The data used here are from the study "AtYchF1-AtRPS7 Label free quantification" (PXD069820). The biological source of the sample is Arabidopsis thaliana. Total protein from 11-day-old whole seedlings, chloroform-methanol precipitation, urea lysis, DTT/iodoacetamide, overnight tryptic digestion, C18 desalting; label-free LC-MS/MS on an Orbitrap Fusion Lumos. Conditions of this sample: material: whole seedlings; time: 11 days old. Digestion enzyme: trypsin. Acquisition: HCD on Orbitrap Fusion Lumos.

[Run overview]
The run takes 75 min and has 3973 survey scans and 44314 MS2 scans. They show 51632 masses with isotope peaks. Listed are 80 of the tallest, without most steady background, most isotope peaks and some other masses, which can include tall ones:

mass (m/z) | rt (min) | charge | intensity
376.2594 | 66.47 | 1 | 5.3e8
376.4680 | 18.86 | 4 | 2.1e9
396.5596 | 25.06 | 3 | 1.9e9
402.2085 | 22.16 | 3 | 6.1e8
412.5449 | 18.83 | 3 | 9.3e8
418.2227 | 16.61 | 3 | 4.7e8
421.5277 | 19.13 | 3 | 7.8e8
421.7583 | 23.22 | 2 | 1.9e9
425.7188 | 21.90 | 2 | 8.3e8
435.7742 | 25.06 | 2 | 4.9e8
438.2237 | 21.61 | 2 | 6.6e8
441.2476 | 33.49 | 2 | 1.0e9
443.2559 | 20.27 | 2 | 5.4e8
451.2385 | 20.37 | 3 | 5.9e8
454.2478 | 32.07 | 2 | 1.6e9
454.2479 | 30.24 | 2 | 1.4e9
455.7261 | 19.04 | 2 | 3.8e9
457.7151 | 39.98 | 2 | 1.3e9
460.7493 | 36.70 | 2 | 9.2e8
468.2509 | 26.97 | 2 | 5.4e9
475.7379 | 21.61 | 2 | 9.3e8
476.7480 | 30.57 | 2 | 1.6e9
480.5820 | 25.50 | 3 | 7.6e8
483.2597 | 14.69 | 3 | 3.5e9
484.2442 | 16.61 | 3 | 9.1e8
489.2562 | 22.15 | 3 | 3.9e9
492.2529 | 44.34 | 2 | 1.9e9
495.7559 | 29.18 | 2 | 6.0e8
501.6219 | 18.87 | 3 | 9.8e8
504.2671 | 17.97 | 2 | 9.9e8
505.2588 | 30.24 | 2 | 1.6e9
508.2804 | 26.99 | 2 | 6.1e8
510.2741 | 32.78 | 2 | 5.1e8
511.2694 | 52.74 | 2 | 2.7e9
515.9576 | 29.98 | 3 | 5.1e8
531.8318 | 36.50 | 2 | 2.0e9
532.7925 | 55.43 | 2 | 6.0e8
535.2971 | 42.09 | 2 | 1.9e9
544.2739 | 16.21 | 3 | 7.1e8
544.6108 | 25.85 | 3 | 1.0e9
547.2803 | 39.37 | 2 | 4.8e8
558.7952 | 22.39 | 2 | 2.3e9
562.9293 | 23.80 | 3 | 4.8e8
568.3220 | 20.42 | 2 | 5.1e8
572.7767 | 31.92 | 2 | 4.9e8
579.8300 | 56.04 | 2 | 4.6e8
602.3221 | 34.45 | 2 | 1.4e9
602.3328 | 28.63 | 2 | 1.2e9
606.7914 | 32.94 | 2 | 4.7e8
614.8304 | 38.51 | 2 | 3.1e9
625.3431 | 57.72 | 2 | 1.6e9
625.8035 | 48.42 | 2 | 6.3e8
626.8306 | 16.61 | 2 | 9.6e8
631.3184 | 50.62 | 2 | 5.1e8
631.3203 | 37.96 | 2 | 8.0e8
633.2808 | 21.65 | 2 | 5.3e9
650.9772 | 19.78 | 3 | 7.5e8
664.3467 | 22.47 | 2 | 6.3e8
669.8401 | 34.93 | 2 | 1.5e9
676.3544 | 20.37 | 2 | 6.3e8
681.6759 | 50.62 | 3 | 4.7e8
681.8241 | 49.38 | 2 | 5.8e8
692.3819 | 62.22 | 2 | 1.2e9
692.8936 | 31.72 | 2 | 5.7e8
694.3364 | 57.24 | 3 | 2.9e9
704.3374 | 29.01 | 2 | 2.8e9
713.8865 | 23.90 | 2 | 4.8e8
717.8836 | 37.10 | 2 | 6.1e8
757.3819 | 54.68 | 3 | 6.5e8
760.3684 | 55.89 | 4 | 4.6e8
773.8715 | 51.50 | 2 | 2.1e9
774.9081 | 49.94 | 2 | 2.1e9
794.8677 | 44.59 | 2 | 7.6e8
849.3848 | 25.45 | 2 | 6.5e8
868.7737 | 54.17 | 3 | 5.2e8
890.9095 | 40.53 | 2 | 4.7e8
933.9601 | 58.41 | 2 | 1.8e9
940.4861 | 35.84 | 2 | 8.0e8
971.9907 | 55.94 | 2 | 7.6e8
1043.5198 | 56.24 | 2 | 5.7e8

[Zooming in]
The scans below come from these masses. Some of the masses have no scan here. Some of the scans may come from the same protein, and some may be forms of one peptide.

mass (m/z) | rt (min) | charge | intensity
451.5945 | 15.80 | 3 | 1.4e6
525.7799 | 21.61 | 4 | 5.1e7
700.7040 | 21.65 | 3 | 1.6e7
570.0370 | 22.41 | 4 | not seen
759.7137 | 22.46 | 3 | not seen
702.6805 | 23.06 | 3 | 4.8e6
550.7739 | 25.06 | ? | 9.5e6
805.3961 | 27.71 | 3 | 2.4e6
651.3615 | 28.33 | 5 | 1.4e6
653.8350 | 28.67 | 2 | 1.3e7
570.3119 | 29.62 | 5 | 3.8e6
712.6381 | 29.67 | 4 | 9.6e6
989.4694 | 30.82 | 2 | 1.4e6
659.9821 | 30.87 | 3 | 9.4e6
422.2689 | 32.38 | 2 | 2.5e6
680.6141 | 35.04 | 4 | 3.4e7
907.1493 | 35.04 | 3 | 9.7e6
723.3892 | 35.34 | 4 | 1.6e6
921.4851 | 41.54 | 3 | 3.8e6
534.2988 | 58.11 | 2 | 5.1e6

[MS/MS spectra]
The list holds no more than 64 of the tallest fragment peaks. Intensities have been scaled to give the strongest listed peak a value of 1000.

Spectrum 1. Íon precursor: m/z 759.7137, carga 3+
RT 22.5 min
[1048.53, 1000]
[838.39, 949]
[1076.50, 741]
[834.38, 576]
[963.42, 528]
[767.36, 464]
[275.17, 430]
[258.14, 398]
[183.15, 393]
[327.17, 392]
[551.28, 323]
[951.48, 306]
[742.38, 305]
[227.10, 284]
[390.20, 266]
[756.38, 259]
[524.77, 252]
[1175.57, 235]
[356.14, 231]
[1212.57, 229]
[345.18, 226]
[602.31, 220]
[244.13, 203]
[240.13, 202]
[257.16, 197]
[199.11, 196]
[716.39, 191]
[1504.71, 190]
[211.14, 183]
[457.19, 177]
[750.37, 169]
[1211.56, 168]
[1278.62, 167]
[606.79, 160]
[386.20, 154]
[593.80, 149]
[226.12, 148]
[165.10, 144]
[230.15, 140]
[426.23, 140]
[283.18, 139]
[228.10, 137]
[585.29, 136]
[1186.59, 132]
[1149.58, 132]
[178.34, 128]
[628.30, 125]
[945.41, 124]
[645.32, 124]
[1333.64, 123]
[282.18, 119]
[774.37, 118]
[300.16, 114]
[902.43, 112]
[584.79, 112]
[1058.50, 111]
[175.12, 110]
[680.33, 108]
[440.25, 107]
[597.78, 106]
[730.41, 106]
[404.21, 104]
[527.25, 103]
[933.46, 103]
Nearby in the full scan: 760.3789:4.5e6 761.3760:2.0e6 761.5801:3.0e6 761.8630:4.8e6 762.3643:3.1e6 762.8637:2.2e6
Labelled peaks:
275.17,y2
404.21,y3
551.28,y4
680.33,y5
767.36,y6
838.39,y7
951.48,y8
1048.53,y9
524.77,y9^2
1149.58,y10
1278.62,y11
1504.71,y13
645.32,b5
257.16,y2-H2O
258.14,y2-NH3
386.20,y3-H2O
933.46,y8-H2O
283.18,b2-NH3
527.25,b4-NH3
628.30,b5-NH3
756.38,b6-NH3
1212.57,b10-NH3
606.79,b10-NH3^2
183.15,internal PI-CO
199.11,internal TP
211.14,internal PI
227.10,internal PE
230.15,internal TK
244.13,internal KD
282.18,internal PIA
356.14,internal PEE
457.19,internal PEET
Ranking: {"(+43.01)-KKDETKPEETPIASEFEQK": 0.90}
Protein: Dehydrin ERD14 (ERD14, P42763)

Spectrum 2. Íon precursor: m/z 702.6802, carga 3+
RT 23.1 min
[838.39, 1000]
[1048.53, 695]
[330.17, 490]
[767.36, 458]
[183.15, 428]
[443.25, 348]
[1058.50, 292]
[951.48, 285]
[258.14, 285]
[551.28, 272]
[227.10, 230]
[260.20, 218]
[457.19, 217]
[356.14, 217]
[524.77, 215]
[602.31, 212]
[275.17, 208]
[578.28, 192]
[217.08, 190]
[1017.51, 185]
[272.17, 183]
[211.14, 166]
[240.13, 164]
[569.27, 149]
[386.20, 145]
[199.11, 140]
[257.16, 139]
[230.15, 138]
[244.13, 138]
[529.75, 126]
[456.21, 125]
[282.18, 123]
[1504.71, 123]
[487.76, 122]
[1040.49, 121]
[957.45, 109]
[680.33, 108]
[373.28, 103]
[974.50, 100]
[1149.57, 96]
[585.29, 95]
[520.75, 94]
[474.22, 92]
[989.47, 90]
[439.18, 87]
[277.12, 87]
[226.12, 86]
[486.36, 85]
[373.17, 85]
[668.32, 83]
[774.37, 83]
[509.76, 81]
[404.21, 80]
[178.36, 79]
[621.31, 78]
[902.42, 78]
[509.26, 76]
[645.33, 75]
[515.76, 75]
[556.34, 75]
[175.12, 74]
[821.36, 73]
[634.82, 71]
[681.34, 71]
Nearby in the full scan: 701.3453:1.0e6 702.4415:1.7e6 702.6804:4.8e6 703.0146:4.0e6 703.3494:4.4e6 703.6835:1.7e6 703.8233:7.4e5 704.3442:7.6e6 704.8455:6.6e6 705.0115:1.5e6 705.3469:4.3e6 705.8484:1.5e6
Compared with scan 1, the neutral mass is about 171.10 Da lighter. Recurring here: that scan's y5, y6, y7, y8, y9, y9^2, y10 and y13. Moved by the same mass: scan 1's b5 to 474.22 (b4 here).
Labelled peaks:
275.17,y2
404.21,y3
551.28,y4
680.33,y5
767.36,y6
838.39,y7
951.48,y8
1048.53,y9
524.77,y9^2
1149.57,y10
1504.71,y13
989.47,y17^2
244.13,b2
373.17,b3
474.22,b4
602.31,b5
957.45,b8
1058.50,b9
529.75,b9^2
578.28,b10^2
634.82,b11^2
257.16,y2-H2O
258.14,y2-NH3
386.20,y3-H2O
821.36,y7-NH3
226.12,b2-H2O
227.10,b2-NH3
356.14,b3-NH3
456.21,b4-H2O
457.19,b4-NH3
585.29,b5-NH3
1040.49,b9-H2O
520.75,b9-H2O^2
569.27,b10-H2O^2
183.15,internal PI-CO
199.11,internal TP
211.14,internal PI
217.08,internal SE
230.15,internal TK
277.12,internal EF
282.18,internal PIA
645.33,internal PIASEF
Ranking: {"KDETKPEETPIASEFEQK": 0.99}
Protein: Dehydrin ERD14 (ERD14, P42763)

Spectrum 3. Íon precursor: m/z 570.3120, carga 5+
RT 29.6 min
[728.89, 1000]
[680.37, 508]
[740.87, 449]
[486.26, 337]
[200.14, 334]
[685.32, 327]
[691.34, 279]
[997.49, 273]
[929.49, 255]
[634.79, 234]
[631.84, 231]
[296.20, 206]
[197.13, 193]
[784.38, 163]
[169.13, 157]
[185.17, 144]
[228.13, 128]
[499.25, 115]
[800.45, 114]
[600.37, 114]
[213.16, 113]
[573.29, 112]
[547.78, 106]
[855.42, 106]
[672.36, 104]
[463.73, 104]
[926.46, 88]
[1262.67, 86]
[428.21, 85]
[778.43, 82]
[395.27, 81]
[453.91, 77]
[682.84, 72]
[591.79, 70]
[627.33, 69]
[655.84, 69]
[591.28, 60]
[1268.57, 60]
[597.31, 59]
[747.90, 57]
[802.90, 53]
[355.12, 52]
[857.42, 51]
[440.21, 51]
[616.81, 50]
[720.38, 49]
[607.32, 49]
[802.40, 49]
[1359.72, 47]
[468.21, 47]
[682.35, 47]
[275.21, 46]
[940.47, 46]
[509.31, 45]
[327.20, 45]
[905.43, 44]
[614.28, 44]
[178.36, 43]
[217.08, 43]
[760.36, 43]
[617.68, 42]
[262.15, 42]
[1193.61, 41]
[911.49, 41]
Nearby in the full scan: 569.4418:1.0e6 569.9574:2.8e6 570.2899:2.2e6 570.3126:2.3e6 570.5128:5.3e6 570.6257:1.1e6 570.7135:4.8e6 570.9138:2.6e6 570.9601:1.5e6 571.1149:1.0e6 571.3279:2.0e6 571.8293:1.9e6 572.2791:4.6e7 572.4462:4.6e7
Labelled peaks:
275.21,y2
600.37,y5
1262.67,y11
631.84,y11^2
1359.72,y12
680.37,y12^2
453.91,y12^3
728.89,y13^2
486.26,y13^3
778.43,y14^2
617.68,y17^3
614.28,b6
685.32,b7
784.38,b8
855.42,b9
428.21,b9^2
926.46,b10
463.73,b10^2
997.49,b11
499.25,b11^2
547.78,b12^2
1193.61,b13
597.31,b13^2
720.38,y13-NH3^2
327.20,a3
169.13,internal PV-CO
197.13,internal PV
296.20,internal PVV
395.27,internal PVVV
Ranking: {"KPEDGSAVAAAPVVVPPPVEEAHPVEKK": 0.99}
Protein: Dehydrin ERD14 (ERD14, P42763)

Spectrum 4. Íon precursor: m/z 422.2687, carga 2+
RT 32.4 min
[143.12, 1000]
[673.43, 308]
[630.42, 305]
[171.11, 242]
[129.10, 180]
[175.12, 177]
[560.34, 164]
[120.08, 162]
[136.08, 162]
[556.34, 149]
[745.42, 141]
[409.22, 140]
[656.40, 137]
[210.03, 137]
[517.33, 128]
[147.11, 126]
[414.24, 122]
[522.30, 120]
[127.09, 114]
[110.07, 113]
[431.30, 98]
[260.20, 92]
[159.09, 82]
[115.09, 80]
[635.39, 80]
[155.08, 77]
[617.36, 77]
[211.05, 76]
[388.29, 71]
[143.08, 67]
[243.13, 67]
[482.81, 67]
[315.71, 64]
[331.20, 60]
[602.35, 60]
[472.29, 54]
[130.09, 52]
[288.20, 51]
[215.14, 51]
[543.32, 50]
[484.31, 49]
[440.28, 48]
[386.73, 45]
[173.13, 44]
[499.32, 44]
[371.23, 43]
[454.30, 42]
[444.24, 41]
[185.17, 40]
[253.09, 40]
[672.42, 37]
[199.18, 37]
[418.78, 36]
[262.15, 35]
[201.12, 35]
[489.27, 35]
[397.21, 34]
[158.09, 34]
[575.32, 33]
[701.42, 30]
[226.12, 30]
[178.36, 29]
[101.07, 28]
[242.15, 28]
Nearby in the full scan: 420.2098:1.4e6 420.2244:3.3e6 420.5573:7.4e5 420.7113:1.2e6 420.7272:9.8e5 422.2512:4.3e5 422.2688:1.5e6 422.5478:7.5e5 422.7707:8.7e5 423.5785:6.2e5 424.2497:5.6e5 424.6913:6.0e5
Labelled peaks:
147.11,y1
260.20,y2
431.30,y3
560.34,y4
673.43,y5
171.11,b2
129.10,y1-H2O
130.09,y1-NH3
543.32,y4-NH3
656.40,y5-NH3
143.12,a2
414.24,internal LEK(+43.01)
Ranking: {"GILEK(+43.01)IK": 0.55, "(+43.01)-GILEKIK": 0.35}
Protein: Dehydrin ERD14 (ERD14, P42763) (or a close relative)

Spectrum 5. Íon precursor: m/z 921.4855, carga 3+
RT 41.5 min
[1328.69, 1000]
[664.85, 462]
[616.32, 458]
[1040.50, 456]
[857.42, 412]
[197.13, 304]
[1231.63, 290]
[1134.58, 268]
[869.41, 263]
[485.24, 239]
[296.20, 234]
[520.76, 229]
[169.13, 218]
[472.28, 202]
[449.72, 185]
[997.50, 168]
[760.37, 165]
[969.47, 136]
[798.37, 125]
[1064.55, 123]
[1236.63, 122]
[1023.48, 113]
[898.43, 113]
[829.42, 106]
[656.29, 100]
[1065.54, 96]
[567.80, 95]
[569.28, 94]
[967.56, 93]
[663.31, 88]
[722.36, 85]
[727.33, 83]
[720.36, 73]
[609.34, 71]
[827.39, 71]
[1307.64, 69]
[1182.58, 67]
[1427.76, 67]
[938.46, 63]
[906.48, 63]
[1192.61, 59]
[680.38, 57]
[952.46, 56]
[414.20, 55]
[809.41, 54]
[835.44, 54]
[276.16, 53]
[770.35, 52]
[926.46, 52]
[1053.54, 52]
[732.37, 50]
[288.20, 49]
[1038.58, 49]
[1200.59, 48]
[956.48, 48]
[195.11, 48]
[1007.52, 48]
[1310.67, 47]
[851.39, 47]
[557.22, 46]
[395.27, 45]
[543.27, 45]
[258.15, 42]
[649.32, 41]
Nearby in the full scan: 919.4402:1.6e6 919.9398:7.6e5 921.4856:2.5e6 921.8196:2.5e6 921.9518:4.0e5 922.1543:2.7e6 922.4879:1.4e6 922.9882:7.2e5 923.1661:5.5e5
Labelled peaks:
276.16,y2
472.28,y4
609.34,y5
680.38,y6
809.41,y7
938.46,y8
1134.58,y10
567.80,y10^2
1231.63,y11
616.32,y11^2
1328.69,y12
664.85,y12^2
1427.76,y13
827.39,b8
414.20,b8^2
898.43,b9
449.72,b9^2
969.47,b10
485.24,b10^2
1040.50,b11
520.76,b11^2
569.28,b12^2
1236.63,b13
258.15,y2-H2O
1310.67,y12-H2O
1023.48,b11-NH3
169.13,internal PV-CO
195.11,internal PP
197.13,internal PV
296.20,internal PVV
395.27,internal PVVV
557.22,internal PEDGSA
649.32,internal PPPVEE
663.31,internal PVEEAH
Ranking: {"(+43.01)-KPEDGSAVAAAPVVVPPPVEEAHPVEK": 0.70}
Protein: Dehydrin ERD14 (ERD14, P42763), if the peptide is right

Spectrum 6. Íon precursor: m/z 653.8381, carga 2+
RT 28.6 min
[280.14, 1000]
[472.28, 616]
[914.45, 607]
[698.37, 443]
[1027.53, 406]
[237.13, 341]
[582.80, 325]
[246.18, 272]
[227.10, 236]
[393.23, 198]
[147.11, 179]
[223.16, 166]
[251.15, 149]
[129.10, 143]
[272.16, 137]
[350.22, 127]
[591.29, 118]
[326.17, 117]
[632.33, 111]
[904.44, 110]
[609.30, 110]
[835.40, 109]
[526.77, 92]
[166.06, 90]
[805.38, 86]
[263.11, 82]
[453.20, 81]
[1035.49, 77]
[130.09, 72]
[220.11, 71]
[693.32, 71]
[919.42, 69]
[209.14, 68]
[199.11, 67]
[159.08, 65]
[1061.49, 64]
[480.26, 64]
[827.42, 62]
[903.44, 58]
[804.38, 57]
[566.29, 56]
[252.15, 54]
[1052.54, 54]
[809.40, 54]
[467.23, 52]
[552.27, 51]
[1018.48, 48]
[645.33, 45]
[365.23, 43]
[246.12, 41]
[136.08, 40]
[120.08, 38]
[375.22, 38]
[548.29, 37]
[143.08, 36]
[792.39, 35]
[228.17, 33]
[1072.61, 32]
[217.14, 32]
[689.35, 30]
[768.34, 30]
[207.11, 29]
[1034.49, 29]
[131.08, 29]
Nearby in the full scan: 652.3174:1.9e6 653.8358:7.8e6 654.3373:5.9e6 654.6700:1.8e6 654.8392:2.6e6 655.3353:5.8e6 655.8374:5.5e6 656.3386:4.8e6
Labelled peaks:
147.11,y1
246.18,y2
375.22,y3
472.28,y4
698.37,y6
827.42,y7
914.45,y8
1027.53,y9
582.80,y10^2
143.08,b1
280.14,b2
393.23,b3
480.26,b4
609.30,b5
835.40,b7
1061.49,b9
129.10,y1-H2O
130.09,y1-NH3
228.17,y2-H2O
809.40,y7-H2O
591.29,b5-H2O
252.15,a2
365.23,a3
645.33,p-NH3^2
199.11,internal EP-CO
223.16,internal HI-CO
227.10,internal EP
251.15,internal HI
326.17,internal PEV
453.20,internal EPEP
467.23,internal HISE
552.27,internal PEPEV
Ranking: {"(+43.01)-VHISEPEPEVK": 0.85}
Protein: Dehydrin ERD14 (ERD14, P42763)

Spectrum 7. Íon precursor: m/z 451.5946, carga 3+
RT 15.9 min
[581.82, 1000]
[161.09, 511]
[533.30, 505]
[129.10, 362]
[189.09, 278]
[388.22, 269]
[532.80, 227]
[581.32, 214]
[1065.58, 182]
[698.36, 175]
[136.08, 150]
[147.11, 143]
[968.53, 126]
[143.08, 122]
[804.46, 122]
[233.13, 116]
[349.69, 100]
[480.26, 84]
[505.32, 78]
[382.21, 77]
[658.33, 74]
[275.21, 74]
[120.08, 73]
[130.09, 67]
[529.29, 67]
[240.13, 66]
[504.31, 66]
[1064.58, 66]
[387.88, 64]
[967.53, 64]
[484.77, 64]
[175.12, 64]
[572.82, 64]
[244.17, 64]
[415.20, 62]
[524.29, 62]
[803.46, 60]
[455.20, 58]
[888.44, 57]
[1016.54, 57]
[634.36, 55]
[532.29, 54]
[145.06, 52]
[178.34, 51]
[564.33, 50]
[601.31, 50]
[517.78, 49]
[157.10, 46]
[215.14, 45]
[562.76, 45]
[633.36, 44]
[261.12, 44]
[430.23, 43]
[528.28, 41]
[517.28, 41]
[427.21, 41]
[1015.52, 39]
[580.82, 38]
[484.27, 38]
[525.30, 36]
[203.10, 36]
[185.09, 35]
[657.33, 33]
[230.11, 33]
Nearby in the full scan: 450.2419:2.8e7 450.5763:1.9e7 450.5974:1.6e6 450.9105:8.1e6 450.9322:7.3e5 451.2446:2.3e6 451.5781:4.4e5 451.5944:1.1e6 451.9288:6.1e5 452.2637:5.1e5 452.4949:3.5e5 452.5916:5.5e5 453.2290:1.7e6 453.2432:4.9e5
Labelled peaks:
147.11,y1
244.17,y2
601.31,y5
698.36,y6
349.69,y6^2
157.10,b1
130.09,y1-NH3
525.30,b4-NH3
129.10,a1
136.08,immonium Y
Ranking: {"(+43.01)-IKEKLPGYHPK": 0.65}
Protein: Dehydrin ERD14 (ERD14, P42763), if the peptide is right

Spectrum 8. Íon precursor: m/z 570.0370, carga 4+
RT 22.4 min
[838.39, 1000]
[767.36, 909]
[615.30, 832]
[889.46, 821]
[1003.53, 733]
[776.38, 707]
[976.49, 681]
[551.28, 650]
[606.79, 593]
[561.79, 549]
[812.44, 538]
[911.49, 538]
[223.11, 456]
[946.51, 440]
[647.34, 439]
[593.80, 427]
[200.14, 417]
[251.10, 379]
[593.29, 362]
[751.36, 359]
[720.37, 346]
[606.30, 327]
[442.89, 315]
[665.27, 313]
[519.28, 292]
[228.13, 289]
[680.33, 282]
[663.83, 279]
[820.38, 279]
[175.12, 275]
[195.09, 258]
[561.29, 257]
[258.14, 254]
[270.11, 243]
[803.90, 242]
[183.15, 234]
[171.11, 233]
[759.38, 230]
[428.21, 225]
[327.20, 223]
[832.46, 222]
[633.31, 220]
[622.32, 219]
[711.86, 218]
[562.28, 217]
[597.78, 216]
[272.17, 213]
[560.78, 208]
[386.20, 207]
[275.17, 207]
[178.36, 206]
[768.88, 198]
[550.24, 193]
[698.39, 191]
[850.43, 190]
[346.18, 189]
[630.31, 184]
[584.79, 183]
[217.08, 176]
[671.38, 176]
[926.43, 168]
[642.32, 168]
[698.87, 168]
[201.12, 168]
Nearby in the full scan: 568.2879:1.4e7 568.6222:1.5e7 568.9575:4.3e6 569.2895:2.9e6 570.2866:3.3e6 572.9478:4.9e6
Labelled peaks:
275.17,y2
551.28,y4
680.33,y5
767.36,y6
838.39,y7
615.30,b10^2
663.83,b11^2
442.89,b11^3
720.37,b12^2
258.14,y2-NH3
386.20,y3-H2O
820.38,y7-H2O
606.30,b10-H2O^2
606.79,b10-NH3^2
711.86,b12-NH3^2
Ranking: {"KKDETK(+43.01)PEETPIASEFEQK": 0.15, "K(+43.01)KDETKPEETPIASEFEQK": 0.05, "KK(+43.01)DETKPEETPIASEFEQK": 0.05, "(+43.01)-KKDETKPEETPIASEFEQK": 0.05}
Protein: Dehydrin ERD14 (ERD14, P42763), if the peptide is right

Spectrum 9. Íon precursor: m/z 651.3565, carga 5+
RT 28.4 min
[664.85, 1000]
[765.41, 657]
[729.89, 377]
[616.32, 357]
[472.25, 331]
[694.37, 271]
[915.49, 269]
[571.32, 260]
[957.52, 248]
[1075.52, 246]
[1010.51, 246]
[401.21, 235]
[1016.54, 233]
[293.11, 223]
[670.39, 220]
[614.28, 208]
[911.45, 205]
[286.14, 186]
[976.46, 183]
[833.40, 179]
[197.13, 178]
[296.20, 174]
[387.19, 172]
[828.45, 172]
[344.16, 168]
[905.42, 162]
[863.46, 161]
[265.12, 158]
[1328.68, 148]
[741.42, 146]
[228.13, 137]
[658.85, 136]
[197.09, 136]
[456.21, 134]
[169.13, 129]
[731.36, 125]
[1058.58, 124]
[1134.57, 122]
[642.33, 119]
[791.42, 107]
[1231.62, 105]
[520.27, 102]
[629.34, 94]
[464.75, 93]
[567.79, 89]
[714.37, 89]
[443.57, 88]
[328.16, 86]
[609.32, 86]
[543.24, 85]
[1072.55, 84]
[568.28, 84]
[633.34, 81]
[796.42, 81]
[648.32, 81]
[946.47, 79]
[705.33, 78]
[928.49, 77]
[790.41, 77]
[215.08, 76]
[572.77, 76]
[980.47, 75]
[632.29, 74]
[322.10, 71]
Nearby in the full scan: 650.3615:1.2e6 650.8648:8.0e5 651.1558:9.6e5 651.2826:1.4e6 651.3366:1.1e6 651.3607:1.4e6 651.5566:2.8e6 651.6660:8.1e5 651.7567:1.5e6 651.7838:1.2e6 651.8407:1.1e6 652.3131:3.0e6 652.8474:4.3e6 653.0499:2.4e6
Labelled peaks:
1134.57,y10
567.79,y10^2
1231.62,y11
616.32,y11^2
1328.68,y12
664.85,y12^2
443.57,y12^3
714.37,y13^2
609.32,b12^2
658.85,b13^2
694.37,b14^2
729.89,b15^2
765.41,b16^2
863.46,b18^2
296.20,internal PVV
520.27,internal PPPVE
Ranking: {"LPGHKKPEDGSAVAAAPVVVPPPVEEAHPVEK with an M+1 precursor": 0.90}
Protein: Dehydrin ERD14 (ERD14, P42763)

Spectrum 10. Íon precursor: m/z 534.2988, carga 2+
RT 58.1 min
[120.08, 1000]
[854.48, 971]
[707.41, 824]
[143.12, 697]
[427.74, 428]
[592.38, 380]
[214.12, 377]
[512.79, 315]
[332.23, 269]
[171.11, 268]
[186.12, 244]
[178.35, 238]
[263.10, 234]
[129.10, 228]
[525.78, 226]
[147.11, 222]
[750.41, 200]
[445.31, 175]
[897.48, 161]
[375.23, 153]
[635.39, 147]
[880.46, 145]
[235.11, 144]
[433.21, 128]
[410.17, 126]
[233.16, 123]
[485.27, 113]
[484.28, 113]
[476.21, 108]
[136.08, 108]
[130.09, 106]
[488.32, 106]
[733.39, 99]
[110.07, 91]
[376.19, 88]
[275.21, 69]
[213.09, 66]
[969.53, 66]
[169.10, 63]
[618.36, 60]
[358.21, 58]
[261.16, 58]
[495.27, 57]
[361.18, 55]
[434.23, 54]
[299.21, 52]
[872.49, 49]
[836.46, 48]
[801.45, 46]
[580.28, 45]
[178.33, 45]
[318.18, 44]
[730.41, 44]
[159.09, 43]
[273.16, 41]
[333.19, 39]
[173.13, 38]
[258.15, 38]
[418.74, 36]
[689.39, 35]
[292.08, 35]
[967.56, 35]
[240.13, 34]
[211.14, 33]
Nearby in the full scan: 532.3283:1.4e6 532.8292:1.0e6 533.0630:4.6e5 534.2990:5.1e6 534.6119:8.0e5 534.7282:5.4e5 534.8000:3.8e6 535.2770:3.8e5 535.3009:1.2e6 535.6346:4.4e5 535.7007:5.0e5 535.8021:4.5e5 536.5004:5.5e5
Labelled peaks:
147.11,y1
275.21,y2
332.23,y3
445.31,y4
592.38,y5
707.41,y6
854.48,y7
427.74,y7^2
967.56,y8
484.28,y8^2
214.12,b2
361.18,b3
476.21,b4
129.10,y1-H2O
130.09,y1-NH3
689.39,y6-H2O
836.46,y7-H2O
418.74,y7-H2O^2
186.12,a2
333.19,a3
525.78,p-NH3^2
143.12,internal LG-CO
171.11,internal LG
233.16,internal LF-CO
235.11,internal FD-CO
261.16,internal LF
263.10,internal FD
299.21,internal LGK
318.18,internal FLG
376.19,internal LFD
410.17,internal FDF
433.21,internal DFLG
120.08,immonium F
Ranking: {"(+43.01)-GLFDFLGKK": 0.85}
Protein: Dehydrin ERD14 (ERD14, P42763) (or a close relative)

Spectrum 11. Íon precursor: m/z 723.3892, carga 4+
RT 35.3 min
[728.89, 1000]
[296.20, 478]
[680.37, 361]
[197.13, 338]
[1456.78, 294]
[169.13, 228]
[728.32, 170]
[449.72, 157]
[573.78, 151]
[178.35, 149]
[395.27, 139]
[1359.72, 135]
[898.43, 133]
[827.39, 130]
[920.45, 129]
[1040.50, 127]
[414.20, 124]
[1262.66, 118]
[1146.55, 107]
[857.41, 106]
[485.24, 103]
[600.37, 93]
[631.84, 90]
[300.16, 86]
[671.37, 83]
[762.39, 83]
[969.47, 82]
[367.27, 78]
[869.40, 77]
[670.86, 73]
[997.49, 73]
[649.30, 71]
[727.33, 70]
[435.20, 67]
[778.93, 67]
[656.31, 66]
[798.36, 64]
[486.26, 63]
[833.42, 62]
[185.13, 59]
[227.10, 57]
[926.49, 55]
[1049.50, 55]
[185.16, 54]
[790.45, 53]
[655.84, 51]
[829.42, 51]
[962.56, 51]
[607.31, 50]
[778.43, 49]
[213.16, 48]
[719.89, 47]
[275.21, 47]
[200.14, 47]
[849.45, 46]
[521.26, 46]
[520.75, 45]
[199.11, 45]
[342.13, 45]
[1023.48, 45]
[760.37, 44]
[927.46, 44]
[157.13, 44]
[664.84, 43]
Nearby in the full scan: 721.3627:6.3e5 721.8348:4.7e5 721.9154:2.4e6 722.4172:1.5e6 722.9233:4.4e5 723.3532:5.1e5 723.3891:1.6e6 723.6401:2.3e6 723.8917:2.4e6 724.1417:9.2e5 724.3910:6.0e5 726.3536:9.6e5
Labelled peaks: -
Ranking: unidentified

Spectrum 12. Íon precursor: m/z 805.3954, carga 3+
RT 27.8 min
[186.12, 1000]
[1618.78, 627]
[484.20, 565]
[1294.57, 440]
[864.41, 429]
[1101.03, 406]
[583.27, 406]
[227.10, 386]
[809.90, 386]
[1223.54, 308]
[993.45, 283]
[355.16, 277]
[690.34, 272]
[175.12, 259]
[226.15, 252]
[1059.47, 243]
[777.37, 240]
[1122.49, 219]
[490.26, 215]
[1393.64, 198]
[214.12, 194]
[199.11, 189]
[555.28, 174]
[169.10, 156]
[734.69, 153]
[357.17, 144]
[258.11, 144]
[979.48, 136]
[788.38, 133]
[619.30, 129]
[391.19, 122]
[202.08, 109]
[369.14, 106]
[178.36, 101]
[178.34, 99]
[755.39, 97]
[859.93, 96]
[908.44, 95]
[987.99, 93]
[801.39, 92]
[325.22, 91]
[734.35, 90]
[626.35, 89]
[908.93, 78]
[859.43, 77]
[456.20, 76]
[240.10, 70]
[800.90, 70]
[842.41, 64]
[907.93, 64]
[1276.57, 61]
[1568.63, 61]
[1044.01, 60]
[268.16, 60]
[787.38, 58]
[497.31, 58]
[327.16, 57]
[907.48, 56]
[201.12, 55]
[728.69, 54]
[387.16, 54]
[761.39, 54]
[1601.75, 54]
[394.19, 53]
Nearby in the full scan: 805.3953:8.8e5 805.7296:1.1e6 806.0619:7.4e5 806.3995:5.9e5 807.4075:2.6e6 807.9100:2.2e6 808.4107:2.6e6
Labelled peaks:
175.12,y1
391.19,y3
490.26,y4
619.30,y5
690.34,y6
777.37,y7
864.41,y8
993.45,y9
1122.49,y10
1223.54,y11
1294.57,y12
1393.64,y13
1618.78,y15
809.90,y15^2
859.43,y16^2
987.99,y18^2
1101.03,y20^2
734.35,y20^3
214.12,b2
1276.57,y12-H2O
1601.75,y15-NH3
801.39,y15-NH3^2
979.48,y18-NH3^2
186.12,a2
199.11,internal PE-CO
201.12,internal VT
226.15,internal PK
227.10,internal PE
240.10,internal EQ-H2O
258.11,internal EQ
325.22,internal VPK
355.16,internal PEQ
357.17,internal QEV
484.20,internal PEQE
497.31,internal PKVAT
583.27,internal PEQEV
626.35,internal PKVATE
734.69,y20^3 iso1
859.93,y16^2 iso1
Ranking: {"NVPEQEVPKVATEESSAEVTDR": 0.99}
Protein: Dehydrin ERD14 (ERD14, P42763)

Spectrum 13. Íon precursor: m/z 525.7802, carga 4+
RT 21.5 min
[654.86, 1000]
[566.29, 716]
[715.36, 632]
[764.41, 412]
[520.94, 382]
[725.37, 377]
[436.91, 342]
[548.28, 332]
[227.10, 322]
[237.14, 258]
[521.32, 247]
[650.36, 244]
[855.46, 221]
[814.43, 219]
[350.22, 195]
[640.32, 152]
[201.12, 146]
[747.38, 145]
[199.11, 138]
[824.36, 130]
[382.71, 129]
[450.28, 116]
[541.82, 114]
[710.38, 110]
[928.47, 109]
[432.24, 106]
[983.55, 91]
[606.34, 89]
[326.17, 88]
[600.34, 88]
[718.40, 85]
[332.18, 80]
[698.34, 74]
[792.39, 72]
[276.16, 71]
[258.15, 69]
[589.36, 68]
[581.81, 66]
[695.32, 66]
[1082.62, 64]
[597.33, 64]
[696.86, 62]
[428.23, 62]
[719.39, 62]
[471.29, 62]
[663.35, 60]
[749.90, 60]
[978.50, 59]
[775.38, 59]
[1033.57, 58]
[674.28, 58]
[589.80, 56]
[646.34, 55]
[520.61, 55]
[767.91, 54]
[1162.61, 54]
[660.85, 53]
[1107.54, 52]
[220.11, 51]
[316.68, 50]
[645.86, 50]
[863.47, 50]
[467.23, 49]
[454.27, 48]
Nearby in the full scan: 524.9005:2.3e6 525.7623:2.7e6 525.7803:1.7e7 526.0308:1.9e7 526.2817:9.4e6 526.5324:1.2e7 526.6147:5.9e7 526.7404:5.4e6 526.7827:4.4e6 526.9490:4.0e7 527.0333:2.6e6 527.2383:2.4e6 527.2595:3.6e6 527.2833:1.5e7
Labelled peaks:
276.16,y2
589.36,y5
718.40,y6
855.46,y7
428.23,y7^2
983.55,y8
1082.62,y9
541.82,y9^2
606.34,y10^2
654.86,y11^2
436.91,y11^3
767.91,y13^2
237.14,b2
350.22,b3
566.29,b5
663.35,b6
332.18,b6^2
792.39,b7
258.15,y2-H2O
597.33,y10-H2O^2
645.86,y11-H2O^2
646.34,y11-NH3^2
710.38,y12-H2O^2
548.28,b5-H2O
747.38,b13-H2O^2
199.11,internal EP-CO
201.12,internal IS
227.10,internal EP
326.17,internal PEV
454.27,internal PEVK
467.23,internal HISE
Ranking: {"VHISEPEPEVKHESLLEK": 0.99}
Protein: Dehydrin ERD14 (ERD14, P42763)
Likely interfering peptide: KGLTAEDVNEAFRK, 3+, precursor 526.61. Ions: y3 450.28, b5 471.29, y4 521.32, b6 600.34, y5 650.36, b7 715.36, y6 764.41, b8 814.43, y7 863.47, b9 928.47, y8 978.50, y9 1107.54

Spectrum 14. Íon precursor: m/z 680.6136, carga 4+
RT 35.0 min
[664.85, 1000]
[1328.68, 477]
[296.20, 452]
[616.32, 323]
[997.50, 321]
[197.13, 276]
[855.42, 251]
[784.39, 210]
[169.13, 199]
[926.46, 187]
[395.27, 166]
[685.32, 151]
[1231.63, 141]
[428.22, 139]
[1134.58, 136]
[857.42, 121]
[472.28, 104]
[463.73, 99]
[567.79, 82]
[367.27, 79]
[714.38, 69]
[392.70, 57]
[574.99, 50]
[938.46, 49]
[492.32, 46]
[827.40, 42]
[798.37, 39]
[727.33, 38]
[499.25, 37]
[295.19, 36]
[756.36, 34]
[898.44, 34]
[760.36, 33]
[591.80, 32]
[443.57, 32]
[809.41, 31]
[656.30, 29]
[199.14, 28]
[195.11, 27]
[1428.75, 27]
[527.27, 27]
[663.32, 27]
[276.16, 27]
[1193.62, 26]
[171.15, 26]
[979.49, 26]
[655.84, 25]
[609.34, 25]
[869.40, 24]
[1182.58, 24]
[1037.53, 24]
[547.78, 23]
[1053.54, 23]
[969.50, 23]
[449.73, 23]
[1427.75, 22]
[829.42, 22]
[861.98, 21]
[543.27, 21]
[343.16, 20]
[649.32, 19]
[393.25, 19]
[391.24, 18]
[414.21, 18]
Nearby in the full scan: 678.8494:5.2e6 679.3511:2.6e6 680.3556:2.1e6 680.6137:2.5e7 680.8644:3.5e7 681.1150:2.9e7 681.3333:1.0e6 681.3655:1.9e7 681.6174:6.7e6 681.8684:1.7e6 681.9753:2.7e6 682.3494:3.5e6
Compared with scan 3, this peptide measures about 128.10 Da lighter. The peaks in common include scan 3's b9, b9^2, b10, b10^2, b11, b11^2, b12^2 and b13. Shifted by that mass, divided by the ion's charge: scan 3's y5 to 472.28 (y4 here), y11 to 1134.58 (y10 here), y11^2 to 567.79 (y10^2 here), y12 to 1231.63 (y11 here), y12^2 to 616.32 (y11^2 here).
Labelled peaks:
276.16,y2
472.28,y4
609.34,y5
809.41,y7
938.46,y8
1037.53,y9
1134.58,y10
567.79,y10^2
1231.63,y11
616.32,y11^2
1328.68,y12
664.85,y12^2
443.57,y12^3
1427.75,y13
714.38,y13^2
861.98,y16^2
574.99,y16^3
685.32,b7
343.16,b7^2
784.39,b8
392.70,b8^2
855.42,b9
428.22,b9^2
926.46,b10
463.73,b10^2
997.50,b11
499.25,b11^2
547.78,b12^2
1193.62,b13
655.84,y12-H2O^2
979.49,b11-H2O
969.50,a11
169.13,internal PV-CO
171.15,internal VV-CO
195.11,internal PP
197.13,internal PV
199.14,internal VV
296.20,internal PVV
391.24,internal VPPP
393.25,internal VVPP
395.27,internal PVVV
492.32,internal PVVVP
649.32,internal PPPVEE
1428.75,y13 iso1
Ranking: {"KPEDGSAVAAAPVVVPPPVEEAHPVEK": 0.99}
Protein: Dehydrin ERD14 (ERD14, P42763)

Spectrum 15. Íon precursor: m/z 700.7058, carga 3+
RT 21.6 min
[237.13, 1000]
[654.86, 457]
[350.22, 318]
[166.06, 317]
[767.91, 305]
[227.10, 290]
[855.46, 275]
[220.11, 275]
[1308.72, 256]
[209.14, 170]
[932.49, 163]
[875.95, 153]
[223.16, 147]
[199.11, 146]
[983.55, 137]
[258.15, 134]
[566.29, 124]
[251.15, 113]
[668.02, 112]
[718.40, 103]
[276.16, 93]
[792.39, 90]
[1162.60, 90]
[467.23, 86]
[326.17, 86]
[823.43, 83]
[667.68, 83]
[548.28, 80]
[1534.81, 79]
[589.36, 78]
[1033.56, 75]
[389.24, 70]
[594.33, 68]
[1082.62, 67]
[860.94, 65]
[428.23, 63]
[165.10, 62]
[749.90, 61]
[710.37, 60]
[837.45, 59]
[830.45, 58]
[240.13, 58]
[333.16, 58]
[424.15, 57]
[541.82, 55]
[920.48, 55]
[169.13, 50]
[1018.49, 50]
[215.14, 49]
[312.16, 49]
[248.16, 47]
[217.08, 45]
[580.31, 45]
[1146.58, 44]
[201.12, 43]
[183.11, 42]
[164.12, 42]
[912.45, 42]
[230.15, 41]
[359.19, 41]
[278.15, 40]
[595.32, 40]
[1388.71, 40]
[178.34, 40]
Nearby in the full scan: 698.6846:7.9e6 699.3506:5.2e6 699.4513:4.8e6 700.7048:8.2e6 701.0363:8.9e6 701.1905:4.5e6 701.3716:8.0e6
The same neutral mass as scan 13, in a different charge state and at about the same time. Shared peaks include scan 13's y6, y7, y7^2, y8, y9, y9^2, y11^2 and y13^2.
Labelled peaks:
276.16,y2
389.24,y3
589.36,y5
718.40,y6
855.46,y7
428.23,y7^2
983.55,y8
1082.62,y9
541.82,y9^2
1308.72,y11
654.86,y11^2
1534.81,y13
767.91,y13^2
875.95,y15^2
932.49,y16^2
667.68,y17^3
237.13,b2
350.22,b3
566.29,b5
792.39,b7
1018.49,b9
258.15,y2-H2O
837.45,y7-H2O
710.37,y12-H2O^2
823.43,y14-H2O^2
548.28,b5-H2O
209.14,a2
183.11,internal IS-H2O
199.11,internal EP-CO
201.12,internal IS
217.08,internal SE
223.16,internal HI-CO
227.10,internal EP
251.15,internal HI
326.17,internal PEV
467.23,internal HISE
668.02,y17^3 iso1
Ranking: {"VHISEPEPEVKHESLLEK": 0.99}
Protein: Dehydrin ERD14 (ERD14, P42763)

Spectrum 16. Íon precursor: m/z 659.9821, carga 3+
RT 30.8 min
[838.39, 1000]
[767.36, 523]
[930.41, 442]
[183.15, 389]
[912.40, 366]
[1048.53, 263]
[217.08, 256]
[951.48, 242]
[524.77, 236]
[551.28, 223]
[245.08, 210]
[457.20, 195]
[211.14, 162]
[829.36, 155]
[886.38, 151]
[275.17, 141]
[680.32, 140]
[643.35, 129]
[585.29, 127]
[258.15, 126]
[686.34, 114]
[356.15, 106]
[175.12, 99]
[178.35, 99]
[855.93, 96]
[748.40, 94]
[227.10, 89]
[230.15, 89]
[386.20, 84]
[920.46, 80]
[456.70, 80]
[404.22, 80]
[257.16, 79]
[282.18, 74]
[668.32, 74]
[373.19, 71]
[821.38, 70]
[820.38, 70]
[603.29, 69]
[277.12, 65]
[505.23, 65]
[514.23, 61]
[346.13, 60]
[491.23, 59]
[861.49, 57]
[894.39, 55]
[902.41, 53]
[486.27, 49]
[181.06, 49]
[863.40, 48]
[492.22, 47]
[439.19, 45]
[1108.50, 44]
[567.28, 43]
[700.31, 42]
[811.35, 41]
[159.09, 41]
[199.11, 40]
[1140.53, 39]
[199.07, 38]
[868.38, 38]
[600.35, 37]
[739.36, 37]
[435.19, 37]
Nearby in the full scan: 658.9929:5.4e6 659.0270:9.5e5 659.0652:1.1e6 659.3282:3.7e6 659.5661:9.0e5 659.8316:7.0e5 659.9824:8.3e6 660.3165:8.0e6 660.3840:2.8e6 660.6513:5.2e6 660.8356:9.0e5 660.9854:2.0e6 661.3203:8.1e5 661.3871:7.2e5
Compared with scan 2, this peptide measures about 128.09 Da lighter. The peaks in common include scan 2's y3, y4, y5, y6, y7, y8, y9 and y9^2. Moved by the same mass, divided by the ion's charge: scan 2's b3 to 245.08 (b2 here), b4 to 346.13 (b3 here), b8 to 829.36 (b7 here), b9 to 930.41 (b8 here), b10^2 to 514.23 (b9^2 here).
Labelled peaks:
275.17,y2
404.22,y3
551.28,y4
680.32,y5
767.36,y6
838.39,y7
951.48,y8
1048.53,y9
524.77,y9^2
245.08,b2
346.13,b3
700.31,b6
829.36,b7
930.41,b8
514.23,b9^2
257.16,y2-H2O
258.15,y2-NH3
386.20,y3-H2O
820.38,y7-H2O
457.20,b4-NH3
811.35,b7-H2O
912.40,b8-H2O
456.70,b8-H2O^2
505.23,b9-H2O^2
217.08,a2
902.41,a8
183.15,internal PI-CO
199.11,internal TP
211.14,internal PI
227.10,internal PE
230.15,internal TK
277.12,internal EF
282.18,internal PIA
356.15,internal PEE
435.19,internal ASEF
Ranking: {"DETKPEETPIASEFEQK": 0.99}
Protein: Dehydrin ERD14 (ERD14, P42763)

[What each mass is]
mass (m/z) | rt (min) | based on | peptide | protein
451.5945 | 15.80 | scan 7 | (+43.01)-IKEKLPGYHPK (uncertain) | ERD14, if the peptide is right
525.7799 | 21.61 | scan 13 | VHISEPEPEVKHESLLEK | ERD14
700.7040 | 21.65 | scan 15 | VHISEPEPEVKHESLLEK | ERD14
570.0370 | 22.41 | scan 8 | KKDETK(+43.01)PEETPIASEFEQK (only a guess) | ERD14, if the peptide is right
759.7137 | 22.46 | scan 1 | (+43.01)-KKDETKPEETPIASEFEQK | ERD14
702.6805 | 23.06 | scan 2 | KDETKPEETPIASEFEQK | ERD14
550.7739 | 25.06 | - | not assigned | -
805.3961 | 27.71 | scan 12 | NVPEQEVPKVATEESSAEVTDR | ERD14
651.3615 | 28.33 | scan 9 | LPGHKKPEDGSAVAAAPVVVPPPVEEAHPVEK with an M+1 precursor | ERD14
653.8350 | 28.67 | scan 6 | (+43.01)-VHISEPEPEVK | ERD14
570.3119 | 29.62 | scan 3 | KPEDGSAVAAAPVVVPPPVEEAHPVEKK | ERD14
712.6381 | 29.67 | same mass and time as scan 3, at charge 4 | KPEDGSAVAAAPVVVPPPVEEAHPVEKK | ERD14
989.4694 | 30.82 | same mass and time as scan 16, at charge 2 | DETKPEETPIASEFEQK | ERD14
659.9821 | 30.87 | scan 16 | DETKPEETPIASEFEQK | ERD14
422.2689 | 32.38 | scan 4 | GILEK(+43.01)IK (site uncertain) | ERD14 (or a close relative)
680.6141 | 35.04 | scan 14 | KPEDGSAVAAAPVVVPPPVEEAHPVEK | ERD14
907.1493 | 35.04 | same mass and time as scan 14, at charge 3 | KPEDGSAVAAAPVVVPPPVEEAHPVEK | ERD14
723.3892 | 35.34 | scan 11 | not assigned | -
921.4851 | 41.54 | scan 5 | (+43.01)-KPEDGSAVAAAPVVVPPPVEEAHPVEK (uncertain) | ERD14, if the peptide is right
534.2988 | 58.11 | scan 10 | (+43.01)-GLFDFLGKK | ERD14 (or a close relative)

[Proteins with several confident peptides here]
- Scans 1, 2, 3, 4, 6, 9, 10, 12, 13, 14, 15 and 16: 11 peptides of Dehydrin ERD14 (ERD14, P42763). These scans cover residues 7-73 and 126-165 of its 185 residues. 2 of the peptides could also come from a close relative. Scans 5, 7 and 8 may belong here too.